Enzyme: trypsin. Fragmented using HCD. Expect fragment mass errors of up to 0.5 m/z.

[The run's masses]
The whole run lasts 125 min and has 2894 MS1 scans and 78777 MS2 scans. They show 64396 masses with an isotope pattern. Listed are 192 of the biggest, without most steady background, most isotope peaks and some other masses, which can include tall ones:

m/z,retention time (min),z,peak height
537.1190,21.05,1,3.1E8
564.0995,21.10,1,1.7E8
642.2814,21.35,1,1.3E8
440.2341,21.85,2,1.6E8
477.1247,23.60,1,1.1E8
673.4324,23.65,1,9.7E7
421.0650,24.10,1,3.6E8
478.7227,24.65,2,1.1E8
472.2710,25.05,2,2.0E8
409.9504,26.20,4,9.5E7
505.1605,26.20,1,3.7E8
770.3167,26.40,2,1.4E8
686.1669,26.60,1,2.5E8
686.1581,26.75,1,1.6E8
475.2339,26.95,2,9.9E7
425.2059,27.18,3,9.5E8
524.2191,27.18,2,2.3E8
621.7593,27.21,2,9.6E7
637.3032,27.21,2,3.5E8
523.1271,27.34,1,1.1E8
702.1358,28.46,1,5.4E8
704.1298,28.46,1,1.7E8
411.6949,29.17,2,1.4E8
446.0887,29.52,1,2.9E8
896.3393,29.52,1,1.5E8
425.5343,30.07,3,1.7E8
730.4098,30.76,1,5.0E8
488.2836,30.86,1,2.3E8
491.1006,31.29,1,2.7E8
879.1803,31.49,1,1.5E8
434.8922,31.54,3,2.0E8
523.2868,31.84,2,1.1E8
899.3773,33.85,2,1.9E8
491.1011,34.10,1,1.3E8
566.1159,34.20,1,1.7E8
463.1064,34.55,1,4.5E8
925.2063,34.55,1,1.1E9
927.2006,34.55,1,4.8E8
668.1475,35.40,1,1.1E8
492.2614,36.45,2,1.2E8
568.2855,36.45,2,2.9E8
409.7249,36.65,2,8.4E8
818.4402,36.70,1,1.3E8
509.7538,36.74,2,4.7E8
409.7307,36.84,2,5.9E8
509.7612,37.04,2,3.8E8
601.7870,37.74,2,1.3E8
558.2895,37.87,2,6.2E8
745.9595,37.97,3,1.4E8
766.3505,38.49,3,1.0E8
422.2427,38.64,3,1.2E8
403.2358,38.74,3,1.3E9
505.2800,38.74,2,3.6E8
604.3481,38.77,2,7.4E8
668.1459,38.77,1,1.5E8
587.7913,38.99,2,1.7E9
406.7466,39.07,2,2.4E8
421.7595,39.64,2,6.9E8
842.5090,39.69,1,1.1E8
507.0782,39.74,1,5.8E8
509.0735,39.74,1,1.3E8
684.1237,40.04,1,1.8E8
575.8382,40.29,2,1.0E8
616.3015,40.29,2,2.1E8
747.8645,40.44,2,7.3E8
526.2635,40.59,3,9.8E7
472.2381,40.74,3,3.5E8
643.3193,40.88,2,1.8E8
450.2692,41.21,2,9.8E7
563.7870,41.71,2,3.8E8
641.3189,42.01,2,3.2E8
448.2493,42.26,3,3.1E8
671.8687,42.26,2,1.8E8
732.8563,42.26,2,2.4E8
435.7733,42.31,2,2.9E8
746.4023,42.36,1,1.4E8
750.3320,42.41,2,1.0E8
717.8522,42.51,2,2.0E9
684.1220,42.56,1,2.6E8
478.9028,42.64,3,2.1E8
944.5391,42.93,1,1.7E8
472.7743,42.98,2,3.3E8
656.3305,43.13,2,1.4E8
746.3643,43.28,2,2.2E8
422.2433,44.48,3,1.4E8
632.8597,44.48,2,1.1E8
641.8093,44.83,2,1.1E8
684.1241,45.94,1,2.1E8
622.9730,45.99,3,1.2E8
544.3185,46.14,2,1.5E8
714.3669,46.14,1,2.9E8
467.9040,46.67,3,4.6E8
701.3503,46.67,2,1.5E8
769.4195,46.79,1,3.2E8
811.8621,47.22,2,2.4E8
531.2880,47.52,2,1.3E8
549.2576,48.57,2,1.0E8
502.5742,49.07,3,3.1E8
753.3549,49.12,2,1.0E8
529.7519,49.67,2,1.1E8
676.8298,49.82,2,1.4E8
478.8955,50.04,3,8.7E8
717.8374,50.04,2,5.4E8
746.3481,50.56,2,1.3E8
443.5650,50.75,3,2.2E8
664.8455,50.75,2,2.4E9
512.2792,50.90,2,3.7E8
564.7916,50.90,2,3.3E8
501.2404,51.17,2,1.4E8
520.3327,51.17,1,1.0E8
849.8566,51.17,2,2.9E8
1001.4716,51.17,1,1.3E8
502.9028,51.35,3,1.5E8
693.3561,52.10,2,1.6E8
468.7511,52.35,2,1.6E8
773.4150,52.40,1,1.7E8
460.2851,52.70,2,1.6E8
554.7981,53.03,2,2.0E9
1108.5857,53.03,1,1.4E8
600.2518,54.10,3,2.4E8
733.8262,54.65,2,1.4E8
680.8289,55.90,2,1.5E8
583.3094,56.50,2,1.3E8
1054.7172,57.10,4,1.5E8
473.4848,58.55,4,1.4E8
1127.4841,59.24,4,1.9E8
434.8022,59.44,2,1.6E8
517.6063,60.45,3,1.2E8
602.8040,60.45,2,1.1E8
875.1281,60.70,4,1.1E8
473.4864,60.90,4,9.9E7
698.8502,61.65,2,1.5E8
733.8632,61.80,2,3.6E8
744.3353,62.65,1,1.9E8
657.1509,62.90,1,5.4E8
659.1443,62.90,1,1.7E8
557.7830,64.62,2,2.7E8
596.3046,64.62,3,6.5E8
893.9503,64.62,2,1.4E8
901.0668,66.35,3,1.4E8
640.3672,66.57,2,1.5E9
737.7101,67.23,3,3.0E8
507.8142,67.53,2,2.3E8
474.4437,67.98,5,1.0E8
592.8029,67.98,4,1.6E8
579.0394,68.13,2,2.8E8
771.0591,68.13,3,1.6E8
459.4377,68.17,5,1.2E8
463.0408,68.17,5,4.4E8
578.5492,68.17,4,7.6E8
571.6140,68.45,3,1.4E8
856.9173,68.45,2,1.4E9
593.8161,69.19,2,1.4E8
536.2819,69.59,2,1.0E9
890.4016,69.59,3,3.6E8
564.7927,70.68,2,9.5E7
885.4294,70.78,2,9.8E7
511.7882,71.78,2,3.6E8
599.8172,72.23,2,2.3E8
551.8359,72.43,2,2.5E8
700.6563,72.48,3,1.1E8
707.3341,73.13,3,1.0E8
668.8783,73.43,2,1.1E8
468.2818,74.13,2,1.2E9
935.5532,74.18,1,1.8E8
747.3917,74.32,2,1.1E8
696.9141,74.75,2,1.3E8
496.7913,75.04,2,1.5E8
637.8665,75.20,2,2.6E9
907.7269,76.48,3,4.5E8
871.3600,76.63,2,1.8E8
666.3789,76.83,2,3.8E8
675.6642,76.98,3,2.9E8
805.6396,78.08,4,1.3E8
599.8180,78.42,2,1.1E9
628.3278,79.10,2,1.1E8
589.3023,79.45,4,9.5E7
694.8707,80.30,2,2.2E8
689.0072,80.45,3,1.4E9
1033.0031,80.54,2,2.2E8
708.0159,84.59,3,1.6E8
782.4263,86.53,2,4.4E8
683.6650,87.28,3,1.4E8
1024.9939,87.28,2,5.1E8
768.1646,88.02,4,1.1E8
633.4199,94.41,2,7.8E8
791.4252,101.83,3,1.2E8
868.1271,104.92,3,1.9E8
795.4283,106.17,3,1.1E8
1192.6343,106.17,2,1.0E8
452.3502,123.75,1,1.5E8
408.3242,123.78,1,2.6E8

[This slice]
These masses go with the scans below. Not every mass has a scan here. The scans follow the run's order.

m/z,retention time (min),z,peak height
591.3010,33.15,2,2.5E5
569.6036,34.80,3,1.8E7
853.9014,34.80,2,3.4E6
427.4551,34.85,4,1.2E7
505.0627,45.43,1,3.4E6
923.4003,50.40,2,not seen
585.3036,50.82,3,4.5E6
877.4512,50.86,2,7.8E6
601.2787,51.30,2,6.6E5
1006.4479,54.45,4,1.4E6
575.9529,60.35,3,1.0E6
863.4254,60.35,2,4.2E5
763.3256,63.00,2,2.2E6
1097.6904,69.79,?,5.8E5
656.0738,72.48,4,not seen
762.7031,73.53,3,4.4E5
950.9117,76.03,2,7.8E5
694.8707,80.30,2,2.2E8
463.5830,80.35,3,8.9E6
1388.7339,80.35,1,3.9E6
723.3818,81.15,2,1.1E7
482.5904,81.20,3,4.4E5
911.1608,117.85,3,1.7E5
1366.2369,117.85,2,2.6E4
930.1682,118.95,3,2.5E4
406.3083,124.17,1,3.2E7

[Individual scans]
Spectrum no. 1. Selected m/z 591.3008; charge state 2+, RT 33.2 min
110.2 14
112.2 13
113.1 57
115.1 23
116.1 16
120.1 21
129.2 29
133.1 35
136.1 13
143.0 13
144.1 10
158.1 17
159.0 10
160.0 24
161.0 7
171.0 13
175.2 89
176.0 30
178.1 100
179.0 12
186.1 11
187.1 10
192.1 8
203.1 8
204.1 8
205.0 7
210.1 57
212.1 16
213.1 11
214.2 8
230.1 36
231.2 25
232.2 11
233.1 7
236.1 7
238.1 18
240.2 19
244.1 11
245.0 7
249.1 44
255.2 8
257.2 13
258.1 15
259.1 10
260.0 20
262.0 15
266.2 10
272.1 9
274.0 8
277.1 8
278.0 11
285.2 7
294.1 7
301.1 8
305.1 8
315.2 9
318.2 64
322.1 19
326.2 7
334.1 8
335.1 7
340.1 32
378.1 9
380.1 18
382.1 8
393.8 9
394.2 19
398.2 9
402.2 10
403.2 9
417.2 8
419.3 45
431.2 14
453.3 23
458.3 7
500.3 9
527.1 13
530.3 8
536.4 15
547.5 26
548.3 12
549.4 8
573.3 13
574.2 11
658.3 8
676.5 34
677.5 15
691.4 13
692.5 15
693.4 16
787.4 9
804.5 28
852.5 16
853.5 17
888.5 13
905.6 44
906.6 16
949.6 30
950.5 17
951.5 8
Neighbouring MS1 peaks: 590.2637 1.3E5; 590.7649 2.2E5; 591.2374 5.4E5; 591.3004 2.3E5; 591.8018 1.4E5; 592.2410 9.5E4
Peak labels: immonium F (120.1); y1-NH3 (158.1); y1 (175.2); a2 (249.1); b2 (277.1); y2-NH3 (305.1); y2 (322.1); b3 (378.1); y3 (419.3); y4 (547.5); y4 iso1 (548.3); y5 (676.5); y5 iso1 (677.5); y6 (804.5); y7 (905.6); y7 iso1 (906.6)
Putative peptide: EFTQEKPFR (prob. 99%)

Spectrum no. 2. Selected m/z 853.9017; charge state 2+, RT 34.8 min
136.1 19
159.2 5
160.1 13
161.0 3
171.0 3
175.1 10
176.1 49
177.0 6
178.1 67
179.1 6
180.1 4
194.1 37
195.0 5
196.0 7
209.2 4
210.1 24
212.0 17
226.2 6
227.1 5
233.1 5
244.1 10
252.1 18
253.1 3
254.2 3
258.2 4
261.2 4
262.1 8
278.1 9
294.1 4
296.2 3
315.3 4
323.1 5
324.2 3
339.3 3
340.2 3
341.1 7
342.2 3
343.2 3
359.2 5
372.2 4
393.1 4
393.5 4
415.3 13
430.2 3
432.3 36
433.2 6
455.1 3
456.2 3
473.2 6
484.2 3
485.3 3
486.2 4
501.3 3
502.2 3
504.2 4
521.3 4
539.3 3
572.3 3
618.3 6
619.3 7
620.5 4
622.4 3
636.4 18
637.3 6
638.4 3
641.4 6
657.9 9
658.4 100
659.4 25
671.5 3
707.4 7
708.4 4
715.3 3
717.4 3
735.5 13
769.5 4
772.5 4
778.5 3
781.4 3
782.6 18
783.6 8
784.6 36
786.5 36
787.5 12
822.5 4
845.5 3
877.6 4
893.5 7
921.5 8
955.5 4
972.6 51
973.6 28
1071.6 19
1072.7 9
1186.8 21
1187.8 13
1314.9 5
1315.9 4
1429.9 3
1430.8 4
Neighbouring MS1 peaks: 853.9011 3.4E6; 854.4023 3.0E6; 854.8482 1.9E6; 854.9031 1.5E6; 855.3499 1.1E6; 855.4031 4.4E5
Peak labels: immonium W (159.2); y1 (175.1); b2-NH3 (261.2); b2 (278.1); y3-NH3 (415.3); y3 (432.3); y3 iso1 (433.2); b4-NH3 (504.2); b4 (521.3); b5-H2O (618.3); b5-NH3 (619.3); b5 (636.4); b5 iso1 (637.3); y5-NH3 (641.4); y10 2+ (657.9); y5 (658.4); y5 iso1 (659.4); a6 (707.4); b6-H2O (717.4); b6 (735.5); y6-NH3 (769.5); y12 2+ (772.5); y6 (786.5); y6 iso1 (787.5); a7 (893.5); b7 (921.5); y7-NH3 (955.5); y7 (972.6); y7 iso1 (973.6); y8 (1071.6); y8 iso1 (1072.7); y9 (1186.8); y9 iso1 (1187.8); y10 (1314.9); y10 iso1 (1315.9); y11 (1429.9)
Putative peptide: YNDKDVWKPEPC(+57.02)R (prob. 99%)

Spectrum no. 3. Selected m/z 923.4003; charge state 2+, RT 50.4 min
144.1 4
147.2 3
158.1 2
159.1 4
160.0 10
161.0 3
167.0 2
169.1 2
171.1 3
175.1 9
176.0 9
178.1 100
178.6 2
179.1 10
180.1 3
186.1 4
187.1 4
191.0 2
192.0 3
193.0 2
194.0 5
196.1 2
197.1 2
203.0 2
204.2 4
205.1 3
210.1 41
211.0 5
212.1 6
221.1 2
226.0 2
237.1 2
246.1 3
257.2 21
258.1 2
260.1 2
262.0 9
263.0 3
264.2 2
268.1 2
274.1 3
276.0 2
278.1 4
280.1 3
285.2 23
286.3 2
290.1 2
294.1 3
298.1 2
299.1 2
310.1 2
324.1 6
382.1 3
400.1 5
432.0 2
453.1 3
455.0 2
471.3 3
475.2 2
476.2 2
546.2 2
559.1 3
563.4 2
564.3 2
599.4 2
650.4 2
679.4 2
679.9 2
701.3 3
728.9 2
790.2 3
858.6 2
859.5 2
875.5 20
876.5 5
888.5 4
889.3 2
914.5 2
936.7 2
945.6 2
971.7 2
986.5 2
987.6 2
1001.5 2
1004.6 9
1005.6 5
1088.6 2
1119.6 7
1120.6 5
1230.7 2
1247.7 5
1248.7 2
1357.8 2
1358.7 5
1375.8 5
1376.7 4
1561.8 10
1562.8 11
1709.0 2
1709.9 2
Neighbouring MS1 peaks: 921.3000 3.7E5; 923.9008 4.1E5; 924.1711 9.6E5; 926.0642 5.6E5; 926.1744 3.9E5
Peak labels: immonium W (159.1); y1 (175.1); a2 (257.2); b2 (285.2); b3 (471.3); y4 (563.4); b4 (599.4); y5 (650.4); y7 (875.5); y7 iso1 (876.5); y8-H2O (986.5); y8 (1004.6); y8 iso1 (1005.6); y9 (1119.6); y9 iso1 (1120.6); y10-NH3 (1230.7); y10 (1247.7); y10 iso1 (1248.7); y11-H2O (1357.8); y11-NH3 (1358.7); y11 (1375.8); y11 iso1 (1376.7); y12 (1561.8); y12 iso1 (1562.8)
Putative peptide: HFWQQDEPQSSWDR (prob. 99%)

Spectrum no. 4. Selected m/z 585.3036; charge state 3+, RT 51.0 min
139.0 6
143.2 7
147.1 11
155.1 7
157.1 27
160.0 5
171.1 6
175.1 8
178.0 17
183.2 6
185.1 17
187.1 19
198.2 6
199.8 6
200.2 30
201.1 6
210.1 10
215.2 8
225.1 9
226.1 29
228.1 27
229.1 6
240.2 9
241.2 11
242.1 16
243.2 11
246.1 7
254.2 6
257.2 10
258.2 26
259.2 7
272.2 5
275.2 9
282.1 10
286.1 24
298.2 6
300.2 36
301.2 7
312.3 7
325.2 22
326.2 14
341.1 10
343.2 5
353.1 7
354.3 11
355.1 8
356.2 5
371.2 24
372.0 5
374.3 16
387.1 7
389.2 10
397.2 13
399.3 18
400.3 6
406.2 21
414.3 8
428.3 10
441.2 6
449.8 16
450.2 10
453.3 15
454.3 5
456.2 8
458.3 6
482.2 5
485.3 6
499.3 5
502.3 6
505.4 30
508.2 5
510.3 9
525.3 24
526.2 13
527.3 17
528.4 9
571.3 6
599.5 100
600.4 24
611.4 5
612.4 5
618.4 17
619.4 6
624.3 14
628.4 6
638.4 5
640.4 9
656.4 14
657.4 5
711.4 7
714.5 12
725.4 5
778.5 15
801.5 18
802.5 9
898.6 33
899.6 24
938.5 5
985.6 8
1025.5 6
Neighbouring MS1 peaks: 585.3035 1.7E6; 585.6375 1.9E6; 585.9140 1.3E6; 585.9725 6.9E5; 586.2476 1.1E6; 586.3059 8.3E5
Peak labels: y1 (147.1); b2 (157.1); y2-H2O (257.2); a3 or y2-NH3 (258.2); y2 (275.2); b3 (286.1); y5 2+ (300.2); a4 (371.2); y3 (374.3); b4 (399.3); b4 iso1 (400.3); y8 2+ (449.8); y4-NH3 (485.3); a5 (499.3); y4 (502.3); b5-NH3 (510.3); b5 (527.3); y5 (599.5); y5 iso1 (600.4); a6 (628.4); b6-H2O (638.4); b6 (656.4); b6 iso1 (657.4); y6 (714.5); y7 (801.5); y7 iso1 (802.5); y8 (898.6); y8 iso1 (899.6); y9 (985.6)
Putative peptide: VGELQELSPSDPQVQK (prob. 99%)

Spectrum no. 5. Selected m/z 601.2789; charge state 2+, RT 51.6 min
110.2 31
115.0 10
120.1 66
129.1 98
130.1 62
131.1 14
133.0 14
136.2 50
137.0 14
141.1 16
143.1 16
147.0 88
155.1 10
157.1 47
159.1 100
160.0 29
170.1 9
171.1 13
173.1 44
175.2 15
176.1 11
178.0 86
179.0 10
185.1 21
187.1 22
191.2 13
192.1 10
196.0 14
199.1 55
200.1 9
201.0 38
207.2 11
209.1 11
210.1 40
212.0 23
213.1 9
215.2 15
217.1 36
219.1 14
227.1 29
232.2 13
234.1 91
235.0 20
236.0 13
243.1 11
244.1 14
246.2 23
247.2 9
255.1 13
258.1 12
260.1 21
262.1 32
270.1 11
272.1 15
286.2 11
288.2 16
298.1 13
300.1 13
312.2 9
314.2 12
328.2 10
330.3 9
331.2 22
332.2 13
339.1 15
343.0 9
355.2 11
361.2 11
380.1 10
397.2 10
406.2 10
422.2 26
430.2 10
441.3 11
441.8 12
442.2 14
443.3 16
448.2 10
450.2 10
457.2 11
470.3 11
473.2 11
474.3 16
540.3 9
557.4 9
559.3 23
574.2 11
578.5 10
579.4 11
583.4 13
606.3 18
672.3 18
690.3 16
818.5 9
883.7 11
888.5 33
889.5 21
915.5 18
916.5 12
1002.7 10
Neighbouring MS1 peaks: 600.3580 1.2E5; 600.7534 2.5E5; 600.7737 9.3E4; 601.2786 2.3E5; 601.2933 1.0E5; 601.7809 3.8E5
Peak labels: immonium H (110.2); y1-H2O (129.1); y1 (147.0); a2 (173.1); b2 (201.0); y2-H2O (244.1); y2 (262.1); a3 (286.2); b3 (314.2); y3 (422.2); y4 (559.3); y5 (672.3); y7 (888.5); y7 iso1 (889.5)
Putative peptide: AELSELHC(+57.02)DK (prob. 99%)

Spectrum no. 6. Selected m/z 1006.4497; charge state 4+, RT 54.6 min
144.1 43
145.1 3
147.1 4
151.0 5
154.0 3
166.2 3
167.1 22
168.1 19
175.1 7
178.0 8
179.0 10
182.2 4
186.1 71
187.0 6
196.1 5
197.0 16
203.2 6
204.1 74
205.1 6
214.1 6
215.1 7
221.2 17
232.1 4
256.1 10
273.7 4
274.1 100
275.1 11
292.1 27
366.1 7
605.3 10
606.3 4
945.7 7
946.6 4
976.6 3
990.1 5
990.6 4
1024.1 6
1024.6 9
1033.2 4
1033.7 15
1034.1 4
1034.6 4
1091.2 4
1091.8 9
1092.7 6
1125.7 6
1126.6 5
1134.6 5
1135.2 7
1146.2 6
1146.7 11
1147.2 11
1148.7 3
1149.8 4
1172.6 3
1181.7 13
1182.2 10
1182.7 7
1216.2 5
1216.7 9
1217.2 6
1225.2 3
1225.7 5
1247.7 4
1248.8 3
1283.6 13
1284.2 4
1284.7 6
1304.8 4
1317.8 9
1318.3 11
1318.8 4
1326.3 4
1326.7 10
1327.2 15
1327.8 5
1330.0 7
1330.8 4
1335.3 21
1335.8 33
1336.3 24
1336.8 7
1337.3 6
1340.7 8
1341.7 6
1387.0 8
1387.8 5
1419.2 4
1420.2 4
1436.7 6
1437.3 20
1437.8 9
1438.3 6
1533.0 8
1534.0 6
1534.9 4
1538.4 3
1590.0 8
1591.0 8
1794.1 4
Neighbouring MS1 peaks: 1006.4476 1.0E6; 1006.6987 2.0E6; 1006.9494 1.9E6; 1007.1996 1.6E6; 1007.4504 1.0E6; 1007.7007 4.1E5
Peak labels: none
Putative peptide: unknown

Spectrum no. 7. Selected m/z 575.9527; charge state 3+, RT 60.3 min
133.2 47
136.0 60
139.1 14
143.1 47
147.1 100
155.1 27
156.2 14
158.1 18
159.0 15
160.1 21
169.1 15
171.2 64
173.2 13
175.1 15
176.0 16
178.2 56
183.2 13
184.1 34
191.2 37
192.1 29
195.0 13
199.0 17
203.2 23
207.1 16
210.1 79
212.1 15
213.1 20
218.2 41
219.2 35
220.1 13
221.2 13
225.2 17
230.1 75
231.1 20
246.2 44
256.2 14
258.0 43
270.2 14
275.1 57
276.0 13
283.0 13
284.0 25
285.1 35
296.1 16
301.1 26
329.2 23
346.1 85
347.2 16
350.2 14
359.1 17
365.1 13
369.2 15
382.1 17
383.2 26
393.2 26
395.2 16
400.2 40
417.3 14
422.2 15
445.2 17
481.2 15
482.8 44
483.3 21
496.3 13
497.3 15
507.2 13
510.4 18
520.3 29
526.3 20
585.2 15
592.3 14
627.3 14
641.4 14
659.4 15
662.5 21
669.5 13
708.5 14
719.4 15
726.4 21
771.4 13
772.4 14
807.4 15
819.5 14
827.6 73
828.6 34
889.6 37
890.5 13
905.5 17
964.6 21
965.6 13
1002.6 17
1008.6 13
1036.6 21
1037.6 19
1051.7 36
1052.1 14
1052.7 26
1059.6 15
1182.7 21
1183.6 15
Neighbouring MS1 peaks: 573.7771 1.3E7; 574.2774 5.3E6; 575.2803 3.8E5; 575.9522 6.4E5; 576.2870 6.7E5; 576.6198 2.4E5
Peak labels: immonium Y (136.0); y1 (147.1); y2 (246.2); b2-NH3 (258.0); b2 (275.1); b3-NH3 (329.2); b3 (346.1); y3 (393.2); b4 (445.2); y8 2+ (482.8); y9 2+ or b5-H2O (526.3); y10 2+ (592.3); y11 2+ (641.4); y5 (669.5); y13 2+ (726.4); y7 (827.6); y7 iso1 (828.6); y8 (964.6); y8 iso1 (965.6); y9 (1051.7); y10 (1182.7); y10 iso1 (1183.6)
Putative peptide: C(+57.02)NAVVMSHGTLYFVK (prob. 99%)

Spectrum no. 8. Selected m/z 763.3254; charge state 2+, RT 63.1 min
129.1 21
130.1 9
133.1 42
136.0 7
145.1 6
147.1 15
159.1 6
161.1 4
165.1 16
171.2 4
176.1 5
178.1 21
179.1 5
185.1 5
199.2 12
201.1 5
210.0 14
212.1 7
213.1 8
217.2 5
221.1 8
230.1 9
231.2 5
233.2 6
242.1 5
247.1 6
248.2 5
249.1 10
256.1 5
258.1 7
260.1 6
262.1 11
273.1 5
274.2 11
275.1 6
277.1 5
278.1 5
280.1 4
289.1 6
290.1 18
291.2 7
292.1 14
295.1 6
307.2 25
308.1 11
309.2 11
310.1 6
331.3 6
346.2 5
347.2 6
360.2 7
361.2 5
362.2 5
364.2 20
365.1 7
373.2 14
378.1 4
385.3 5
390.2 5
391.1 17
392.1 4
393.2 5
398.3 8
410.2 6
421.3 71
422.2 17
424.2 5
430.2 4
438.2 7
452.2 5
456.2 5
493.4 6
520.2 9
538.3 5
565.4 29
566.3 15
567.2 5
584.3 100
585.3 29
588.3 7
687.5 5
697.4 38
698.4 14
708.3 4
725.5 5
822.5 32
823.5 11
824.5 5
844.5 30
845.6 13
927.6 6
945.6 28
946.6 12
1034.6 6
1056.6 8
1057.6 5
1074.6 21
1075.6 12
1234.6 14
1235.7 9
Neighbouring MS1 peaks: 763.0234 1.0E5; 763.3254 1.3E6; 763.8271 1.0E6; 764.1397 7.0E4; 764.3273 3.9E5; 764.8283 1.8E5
Peak labels: y1-H2O (129.1); b2 (145.1); y1 (147.1); b3-H2O (274.2); y2-NH3 (290.1); b3 (292.1); y2 (307.2); y3-H2O (346.2); y3-NH3 (347.2); y3 (364.2); y3 iso1 (365.1); y4 (421.3); y4 iso1 (422.2); a4 (424.2); b4 (452.2); y5 (584.3); y5 iso1 (585.3); y6 (697.4); y6 iso1 (698.4); y7 (844.5); y7 iso1 (845.6); y8-H2O (927.6); y8 (945.6); y8 iso1 (946.6); y9-H2O (1056.6); y9 (1074.6); y9 iso1 (1075.6); y10 (1234.6); y10 iso1 (1235.7)
Putative peptide: SGFC(+57.02)ETFIYGGC(+57.02)K (prob. 99%)

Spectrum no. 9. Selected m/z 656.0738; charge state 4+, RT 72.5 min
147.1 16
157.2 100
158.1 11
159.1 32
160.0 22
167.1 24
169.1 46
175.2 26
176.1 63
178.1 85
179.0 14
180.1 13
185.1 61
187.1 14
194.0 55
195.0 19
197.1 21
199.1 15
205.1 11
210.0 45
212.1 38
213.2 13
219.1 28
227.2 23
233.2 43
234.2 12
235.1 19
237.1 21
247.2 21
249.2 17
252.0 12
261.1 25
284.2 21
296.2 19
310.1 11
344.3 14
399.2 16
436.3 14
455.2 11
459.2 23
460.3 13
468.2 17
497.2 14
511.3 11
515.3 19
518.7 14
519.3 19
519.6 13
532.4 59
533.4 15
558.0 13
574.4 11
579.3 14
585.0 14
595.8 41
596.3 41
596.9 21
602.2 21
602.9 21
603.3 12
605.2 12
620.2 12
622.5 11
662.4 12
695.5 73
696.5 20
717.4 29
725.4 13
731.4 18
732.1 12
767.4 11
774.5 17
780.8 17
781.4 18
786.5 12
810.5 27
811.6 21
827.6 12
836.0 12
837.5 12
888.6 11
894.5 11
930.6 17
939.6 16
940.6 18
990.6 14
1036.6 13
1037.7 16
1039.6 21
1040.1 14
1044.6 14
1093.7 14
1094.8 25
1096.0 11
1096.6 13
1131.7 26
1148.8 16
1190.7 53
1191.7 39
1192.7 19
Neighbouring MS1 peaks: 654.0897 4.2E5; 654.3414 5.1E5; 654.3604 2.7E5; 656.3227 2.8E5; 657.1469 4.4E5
Peak labels: a2 or y1-H2O (157.2); b2-H2O (167.1); y1 (175.2); b2 (185.1); b3 (284.2); y4 (532.4); y4 iso1 (533.4); y10 2+ (595.8); y5 (695.5); y5 iso1 (696.5); y6 (810.5); y14 2+ (836.0); y7 (939.6); y8 or b18-H2O 2+ (1036.6); y17 2+ (1039.6); y9 (1093.7); y10 (1190.7); y10 iso1 (1191.7)
Putative peptide: SPVFLYEDH(+57.02)TGKPGPEDYPLFR (prob. 30%); alternatively SPVFLYEDHTGK(+57.02)PGPEDYPLFR (prob. 25%); alternatively SPVFLYE(+57.02)DHTGKPGPEDYPLFR (prob. 10%); alternatively SPVFLYED(+57.02)HTGKPGPEDYPLFR (prob. 5%)

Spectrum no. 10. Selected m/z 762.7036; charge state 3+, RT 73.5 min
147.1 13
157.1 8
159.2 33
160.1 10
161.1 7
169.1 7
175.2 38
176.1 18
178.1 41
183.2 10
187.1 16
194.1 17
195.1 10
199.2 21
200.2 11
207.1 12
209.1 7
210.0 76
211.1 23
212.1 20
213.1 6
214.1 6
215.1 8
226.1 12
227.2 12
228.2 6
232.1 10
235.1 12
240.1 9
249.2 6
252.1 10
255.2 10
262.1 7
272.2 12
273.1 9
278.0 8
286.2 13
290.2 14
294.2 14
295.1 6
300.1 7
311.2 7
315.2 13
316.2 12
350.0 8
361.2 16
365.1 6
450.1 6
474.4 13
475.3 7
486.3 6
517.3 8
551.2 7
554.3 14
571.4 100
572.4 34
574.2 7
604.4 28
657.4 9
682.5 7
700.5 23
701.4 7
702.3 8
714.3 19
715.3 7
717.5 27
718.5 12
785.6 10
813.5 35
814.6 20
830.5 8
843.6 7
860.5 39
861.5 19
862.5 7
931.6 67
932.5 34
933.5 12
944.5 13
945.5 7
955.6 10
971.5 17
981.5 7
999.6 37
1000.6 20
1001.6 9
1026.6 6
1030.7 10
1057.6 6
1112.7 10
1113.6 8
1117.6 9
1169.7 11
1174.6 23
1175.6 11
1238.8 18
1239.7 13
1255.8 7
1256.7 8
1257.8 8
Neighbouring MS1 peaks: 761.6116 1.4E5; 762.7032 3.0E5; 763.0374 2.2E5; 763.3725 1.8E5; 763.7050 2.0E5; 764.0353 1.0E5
Peak labels: immonium W (159.2); y1 (175.2); a2 (207.1); b2 (235.1); y2-H2O (272.2); y2 (290.2); y3 (361.2); y4 (474.4); y5 (571.4); y5 iso1 (572.4); b6 (657.4); y6-H2O (682.5); y6 (700.5); y6 iso1 (701.4); b7 or b14 2+ (714.3); b8 (813.5); b8 iso1 (814.6); y7-NH3 (843.6); y7 (860.5); y7 iso1 (861.5); y8 (931.6); y8 iso1 (932.5); a9 (971.5); b9-H2O (981.5); y19 2+ (1026.6); y9 (1030.7); b10 (1112.7); b10 iso1 (1113.6); y10 (1117.6); b11 (1169.7); y11 (1174.6); y11 iso1 (1175.6); b12 (1256.7); b12 iso1 (1257.8)
Putative peptide: FSDVAHGVWIGSVAC(+57.02)EPLADR (prob. 99%)

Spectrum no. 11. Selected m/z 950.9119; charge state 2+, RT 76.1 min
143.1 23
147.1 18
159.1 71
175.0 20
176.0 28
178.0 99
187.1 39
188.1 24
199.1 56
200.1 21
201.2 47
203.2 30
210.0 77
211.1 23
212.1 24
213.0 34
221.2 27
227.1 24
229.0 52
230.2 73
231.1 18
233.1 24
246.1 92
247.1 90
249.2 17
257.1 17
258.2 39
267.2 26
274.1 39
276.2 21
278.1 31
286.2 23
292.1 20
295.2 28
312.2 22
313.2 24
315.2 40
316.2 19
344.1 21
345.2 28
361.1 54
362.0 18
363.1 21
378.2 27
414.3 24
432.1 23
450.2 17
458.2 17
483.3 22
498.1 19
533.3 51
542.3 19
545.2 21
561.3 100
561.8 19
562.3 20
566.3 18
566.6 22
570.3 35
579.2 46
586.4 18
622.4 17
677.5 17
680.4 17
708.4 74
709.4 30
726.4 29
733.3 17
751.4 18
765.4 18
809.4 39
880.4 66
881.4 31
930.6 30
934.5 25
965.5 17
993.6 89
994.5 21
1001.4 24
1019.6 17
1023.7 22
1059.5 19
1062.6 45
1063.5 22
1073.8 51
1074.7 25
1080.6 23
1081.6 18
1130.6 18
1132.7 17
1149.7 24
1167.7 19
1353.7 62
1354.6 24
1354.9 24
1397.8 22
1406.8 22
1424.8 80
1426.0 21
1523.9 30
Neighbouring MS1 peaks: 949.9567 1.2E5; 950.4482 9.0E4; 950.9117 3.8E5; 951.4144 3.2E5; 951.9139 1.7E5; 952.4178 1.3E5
Peak labels: y2-H2O (229.0); a2 (267.2); b2 (295.2); y3 (378.2); a4 (533.3); b4 (561.3); a5 (680.4); b5 (708.4); b5 iso1 (709.4); b6 (765.4); b7 (880.4); b7 iso1 (881.4); b8 (993.6); b8 iso1 (994.5); b9-H2O (1062.6); b9-H2O iso1 (1063.5); b9 (1080.6); b9 iso1 (1081.6); b10-H2O (1149.7); b10 (1167.7); b12 (1353.7); b12 iso1 (1354.6); b13-H2O (1406.8); b13 (1424.8); b14 (1523.9)
Putative peptide: FFEHFGDLSSADAVMNN (prob. 99%)

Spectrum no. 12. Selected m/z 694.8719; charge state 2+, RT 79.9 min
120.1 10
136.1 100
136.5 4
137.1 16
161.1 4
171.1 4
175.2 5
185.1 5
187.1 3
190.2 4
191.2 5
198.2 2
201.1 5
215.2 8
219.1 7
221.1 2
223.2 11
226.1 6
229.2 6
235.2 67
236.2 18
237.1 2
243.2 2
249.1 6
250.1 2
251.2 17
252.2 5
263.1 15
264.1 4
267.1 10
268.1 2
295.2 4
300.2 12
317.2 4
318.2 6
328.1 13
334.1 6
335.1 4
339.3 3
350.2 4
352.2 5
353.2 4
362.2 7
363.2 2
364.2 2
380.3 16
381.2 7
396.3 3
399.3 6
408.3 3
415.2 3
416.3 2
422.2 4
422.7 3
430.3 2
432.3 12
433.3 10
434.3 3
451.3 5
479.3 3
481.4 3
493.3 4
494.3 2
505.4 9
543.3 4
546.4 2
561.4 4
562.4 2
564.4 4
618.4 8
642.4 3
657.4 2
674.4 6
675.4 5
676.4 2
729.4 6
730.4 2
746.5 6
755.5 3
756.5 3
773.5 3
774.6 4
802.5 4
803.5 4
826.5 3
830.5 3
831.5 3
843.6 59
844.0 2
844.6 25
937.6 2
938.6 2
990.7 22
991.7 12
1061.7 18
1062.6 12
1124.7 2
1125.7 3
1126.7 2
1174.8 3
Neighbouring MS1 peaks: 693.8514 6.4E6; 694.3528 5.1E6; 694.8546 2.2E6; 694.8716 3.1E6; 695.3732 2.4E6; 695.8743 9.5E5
Peak labels: immonium F (120.1); y1 (175.2); b2 (215.2); a3 (300.2); y2-H2O (317.2); y2-NH3 (318.2); b3 (328.1); b4 (399.3); y3-H2O (430.3); y4 (505.4); b5 (546.4); y5 (618.4); y6-NH3 (729.4); y6-NH3 iso1 (730.4); y6 (746.5); y7-NH3 (826.5); y7 (843.6); y8 (990.7); y8 iso1 (991.7); y9 (1061.7); y9 iso1 (1062.6); y10 (1174.8)
Putative peptide: VDIAFPQLGLC(+57.02)R (prob. 99%)

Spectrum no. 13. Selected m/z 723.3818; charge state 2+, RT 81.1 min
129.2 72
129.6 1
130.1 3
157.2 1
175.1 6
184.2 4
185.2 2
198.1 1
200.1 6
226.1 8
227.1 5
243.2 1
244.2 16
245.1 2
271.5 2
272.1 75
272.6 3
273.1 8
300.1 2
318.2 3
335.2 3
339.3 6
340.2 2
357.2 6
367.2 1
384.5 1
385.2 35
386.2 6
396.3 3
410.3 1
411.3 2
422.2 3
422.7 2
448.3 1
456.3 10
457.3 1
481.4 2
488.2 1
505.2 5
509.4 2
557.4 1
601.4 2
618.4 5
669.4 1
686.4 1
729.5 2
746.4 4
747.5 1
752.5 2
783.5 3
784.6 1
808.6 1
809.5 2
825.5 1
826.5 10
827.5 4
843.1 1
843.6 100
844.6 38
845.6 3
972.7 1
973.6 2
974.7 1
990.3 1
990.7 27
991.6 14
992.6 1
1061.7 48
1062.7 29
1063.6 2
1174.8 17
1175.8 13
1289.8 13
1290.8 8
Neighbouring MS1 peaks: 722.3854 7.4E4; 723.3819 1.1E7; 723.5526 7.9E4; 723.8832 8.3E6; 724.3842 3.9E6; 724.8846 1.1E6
Compared with scan 12, this peptide measures about 57.02 Da heavier. The peaks in common include that scan's y1, y4, y5, y6, y7, y8, y9 and y10. Shifted by that mass: scan 12's b2 to 272.1, b3 to 385.2, b4 to 456.3.
Peak labels: a1 (129.2); y1 (175.1); a2 (244.2); b2 (272.1); y2-NH3 (318.2); y2 (335.2); a3 (357.2); b3 (385.2); b3 iso1 (386.2); y7 2+ (422.2); b4 (456.3); b4 iso1 (457.3); y4 (505.2); y5-NH3 (601.4); y5 (618.4); y6-NH3 (729.5); y6 (746.4); y6 iso1 (747.5); y7-NH3 (826.5); y7-NH3 iso1 (827.5); y7 (843.6); y7 iso1 (844.6); y8 (990.7); y8 iso1 (991.6); y9 (1061.7); y9 iso1 (1062.7); y10 (1174.8); y10 iso1 (1175.8); y11 (1289.8); y11 iso1 (1290.8)
Putative peptide: (+57.02)-VDIAFPQLGLC(+57.02)R (prob. 90%)

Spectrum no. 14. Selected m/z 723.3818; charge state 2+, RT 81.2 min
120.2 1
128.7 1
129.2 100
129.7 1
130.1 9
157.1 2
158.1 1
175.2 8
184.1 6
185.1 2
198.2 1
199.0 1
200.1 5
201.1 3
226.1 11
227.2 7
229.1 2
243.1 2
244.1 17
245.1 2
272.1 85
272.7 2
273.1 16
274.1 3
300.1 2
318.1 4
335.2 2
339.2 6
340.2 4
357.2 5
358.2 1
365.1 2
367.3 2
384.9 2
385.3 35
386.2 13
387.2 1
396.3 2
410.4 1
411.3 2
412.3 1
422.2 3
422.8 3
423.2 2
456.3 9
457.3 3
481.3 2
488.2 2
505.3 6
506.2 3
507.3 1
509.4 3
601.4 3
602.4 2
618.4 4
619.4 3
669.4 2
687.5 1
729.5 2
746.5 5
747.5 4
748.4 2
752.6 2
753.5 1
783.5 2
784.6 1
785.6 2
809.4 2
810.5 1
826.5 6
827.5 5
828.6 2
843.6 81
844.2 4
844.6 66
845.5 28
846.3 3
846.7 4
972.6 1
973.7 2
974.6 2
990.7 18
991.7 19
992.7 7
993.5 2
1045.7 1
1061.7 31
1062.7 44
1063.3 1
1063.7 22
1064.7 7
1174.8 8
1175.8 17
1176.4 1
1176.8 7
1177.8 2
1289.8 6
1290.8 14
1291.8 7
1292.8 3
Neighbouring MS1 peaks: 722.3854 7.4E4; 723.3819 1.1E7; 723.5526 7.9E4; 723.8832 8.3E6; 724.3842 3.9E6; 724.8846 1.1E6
Same precursor as scan 13 and at about the same time. Shared peaks include that scan's y4, y5, y6, y7, y8, y9, y10 and y11.
Peak labels: a1 (129.2); y1 (175.2); a2 (244.1); b2 (272.1); y2-NH3 (318.1); a3 (357.2); b3 (385.3); b3 iso1 (386.2); b4 (456.3); b4 iso1 (457.3); y4 (505.3); y5-NH3 (601.4); y5 (618.4); y6 (746.5); y7-NH3 (826.5); y7 (843.6); y8 (990.7); y9 (1061.7); y10 (1174.8); y11 (1289.8)
Putative peptide: (+57.02)-VDIAFPQLGLC(+57.02)R (prob. 90%)

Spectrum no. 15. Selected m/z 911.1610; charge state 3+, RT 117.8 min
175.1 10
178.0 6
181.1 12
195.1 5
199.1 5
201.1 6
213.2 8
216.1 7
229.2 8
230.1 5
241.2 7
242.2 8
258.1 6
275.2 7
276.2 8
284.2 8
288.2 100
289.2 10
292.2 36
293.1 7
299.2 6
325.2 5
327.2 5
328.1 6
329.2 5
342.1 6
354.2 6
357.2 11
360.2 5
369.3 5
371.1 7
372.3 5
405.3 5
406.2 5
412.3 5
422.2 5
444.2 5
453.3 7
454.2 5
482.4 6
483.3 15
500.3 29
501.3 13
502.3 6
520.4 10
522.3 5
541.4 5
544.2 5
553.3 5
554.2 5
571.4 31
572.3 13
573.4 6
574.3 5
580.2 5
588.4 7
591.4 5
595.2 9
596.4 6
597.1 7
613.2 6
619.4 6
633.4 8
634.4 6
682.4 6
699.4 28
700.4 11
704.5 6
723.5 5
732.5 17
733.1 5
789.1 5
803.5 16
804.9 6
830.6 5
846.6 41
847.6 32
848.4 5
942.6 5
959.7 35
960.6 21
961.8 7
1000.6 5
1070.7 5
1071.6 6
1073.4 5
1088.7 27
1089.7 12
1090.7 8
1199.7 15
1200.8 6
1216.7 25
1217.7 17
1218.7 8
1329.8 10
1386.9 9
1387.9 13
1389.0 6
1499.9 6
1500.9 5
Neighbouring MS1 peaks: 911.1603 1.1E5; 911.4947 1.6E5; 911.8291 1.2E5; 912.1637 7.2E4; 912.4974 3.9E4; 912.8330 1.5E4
Peak labels: y1 (175.1); b2-NH3 (275.2); y2 (288.2); b2 (292.2); b3 (405.3); y4-H2O (482.4); y4-NH3 (483.3); y4 (500.3); b4 (520.4); y5 (571.4); y5 iso1 (572.3); b5 (633.4); y6 (699.4); y6 iso1 (700.4); b6 (732.5); b7 (803.5); y7 (846.6); y8-NH3 (942.6); y8 (959.7); y8 iso1 (960.6); y9-H2O (1070.7); y9-NH3 (1071.6); y9 (1088.7); y9 iso1 (1089.7); y10-NH3 (1199.7); y10-NH3 iso1 (1200.8); y10 (1216.7); y10 iso1 (1217.7); y11 (1329.8); y12 (1386.9); y13 (1499.9); y13 iso1 (1500.9)
Putative peptide: YQLDLVATLSQLGLQELFQAPDLR (prob. 99%)

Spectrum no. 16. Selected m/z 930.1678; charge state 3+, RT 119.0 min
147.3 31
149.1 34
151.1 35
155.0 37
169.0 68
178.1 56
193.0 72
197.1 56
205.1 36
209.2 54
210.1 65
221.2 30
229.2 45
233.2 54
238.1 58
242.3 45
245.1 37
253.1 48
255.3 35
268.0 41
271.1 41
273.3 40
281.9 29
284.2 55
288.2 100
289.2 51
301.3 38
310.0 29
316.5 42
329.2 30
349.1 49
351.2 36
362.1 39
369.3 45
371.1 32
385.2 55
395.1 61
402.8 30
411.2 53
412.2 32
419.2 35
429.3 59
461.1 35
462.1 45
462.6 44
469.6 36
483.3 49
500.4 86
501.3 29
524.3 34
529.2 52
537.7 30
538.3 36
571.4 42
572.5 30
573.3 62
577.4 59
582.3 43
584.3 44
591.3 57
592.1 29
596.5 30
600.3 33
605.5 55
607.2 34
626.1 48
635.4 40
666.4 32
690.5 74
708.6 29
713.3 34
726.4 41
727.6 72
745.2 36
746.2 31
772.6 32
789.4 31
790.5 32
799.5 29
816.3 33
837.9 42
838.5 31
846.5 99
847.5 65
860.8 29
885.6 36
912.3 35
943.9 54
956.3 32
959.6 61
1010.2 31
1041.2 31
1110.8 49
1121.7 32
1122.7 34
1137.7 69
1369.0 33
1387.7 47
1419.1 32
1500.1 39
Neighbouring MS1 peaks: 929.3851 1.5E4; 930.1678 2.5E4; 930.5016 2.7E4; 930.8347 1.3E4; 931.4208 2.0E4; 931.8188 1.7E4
Against scan 15, the neutral mass is about 57.02 Da heavier. The peaks in common include scan 15's y2, y4, y5, y7 and y8. Shifted by that mass: that scan's b4 to 577.4, b5 to 690.5, b6 to 789.4, b7 to 860.8.
Peak labels: a1 (193.0); b1 (221.2); y2 (288.2); y4 (500.4); y4 iso1 (501.3); y5 (571.4); b4 (577.4); b5 (690.5); b6 (789.4); y7 (846.5); y7 iso1 (847.5); b7 (860.8); y8 (959.6)
Putative peptide: (+57.02)-YQLDLVATLSQLGLQELFQAPDLR (prob. 90%)

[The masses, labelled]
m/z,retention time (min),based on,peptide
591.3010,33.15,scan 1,EFTQEKPFR
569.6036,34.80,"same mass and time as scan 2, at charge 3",YNDKDVWKPEPC(+57.02)R
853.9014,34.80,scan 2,YNDKDVWKPEPC(+57.02)R
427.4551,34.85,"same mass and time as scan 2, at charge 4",YNDKDVWKPEPC(+57.02)R
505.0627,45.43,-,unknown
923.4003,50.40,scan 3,HFWQQDEPQSSWDR
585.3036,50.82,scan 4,VGELQELSPSDPQVQK
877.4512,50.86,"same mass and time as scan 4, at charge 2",VGELQELSPSDPQVQK
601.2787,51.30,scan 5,AELSELHC(+57.02)DK
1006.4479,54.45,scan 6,unknown
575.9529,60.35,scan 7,C(+57.02)NAVVMSHGTLYFVK
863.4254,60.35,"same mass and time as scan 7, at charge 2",C(+57.02)NAVVMSHGTLYFVK
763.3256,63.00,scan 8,SGFC(+57.02)ETFIYGGC(+57.02)K
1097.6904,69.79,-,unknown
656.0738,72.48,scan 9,SPVFLYEDH(+57.02)TGKPGPEDYPLFR (only a guess)
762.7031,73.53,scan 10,FSDVAHGVWIGSVAC(+57.02)EPLADR
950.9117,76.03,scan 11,FFEHFGDLSSADAVMNN
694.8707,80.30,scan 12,VDIAFPQLGLC(+57.02)R
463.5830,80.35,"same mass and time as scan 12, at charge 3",VDIAFPQLGLC(+57.02)R
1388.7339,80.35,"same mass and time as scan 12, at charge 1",VDIAFPQLGLC(+57.02)R
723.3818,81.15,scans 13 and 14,(+57.02)-VDIAFPQLGLC(+57.02)R
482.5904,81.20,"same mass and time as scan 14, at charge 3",(+57.02)-VDIAFPQLGLC(+57.02)R
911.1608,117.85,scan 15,YQLDLVATLSQLGLQELFQAPDLR
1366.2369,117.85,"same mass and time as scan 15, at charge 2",YQLDLVATLSQLGLQELFQAPDLR
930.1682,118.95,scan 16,(+57.02)-YQLDLVATLSQLGLQELFQAPDLR
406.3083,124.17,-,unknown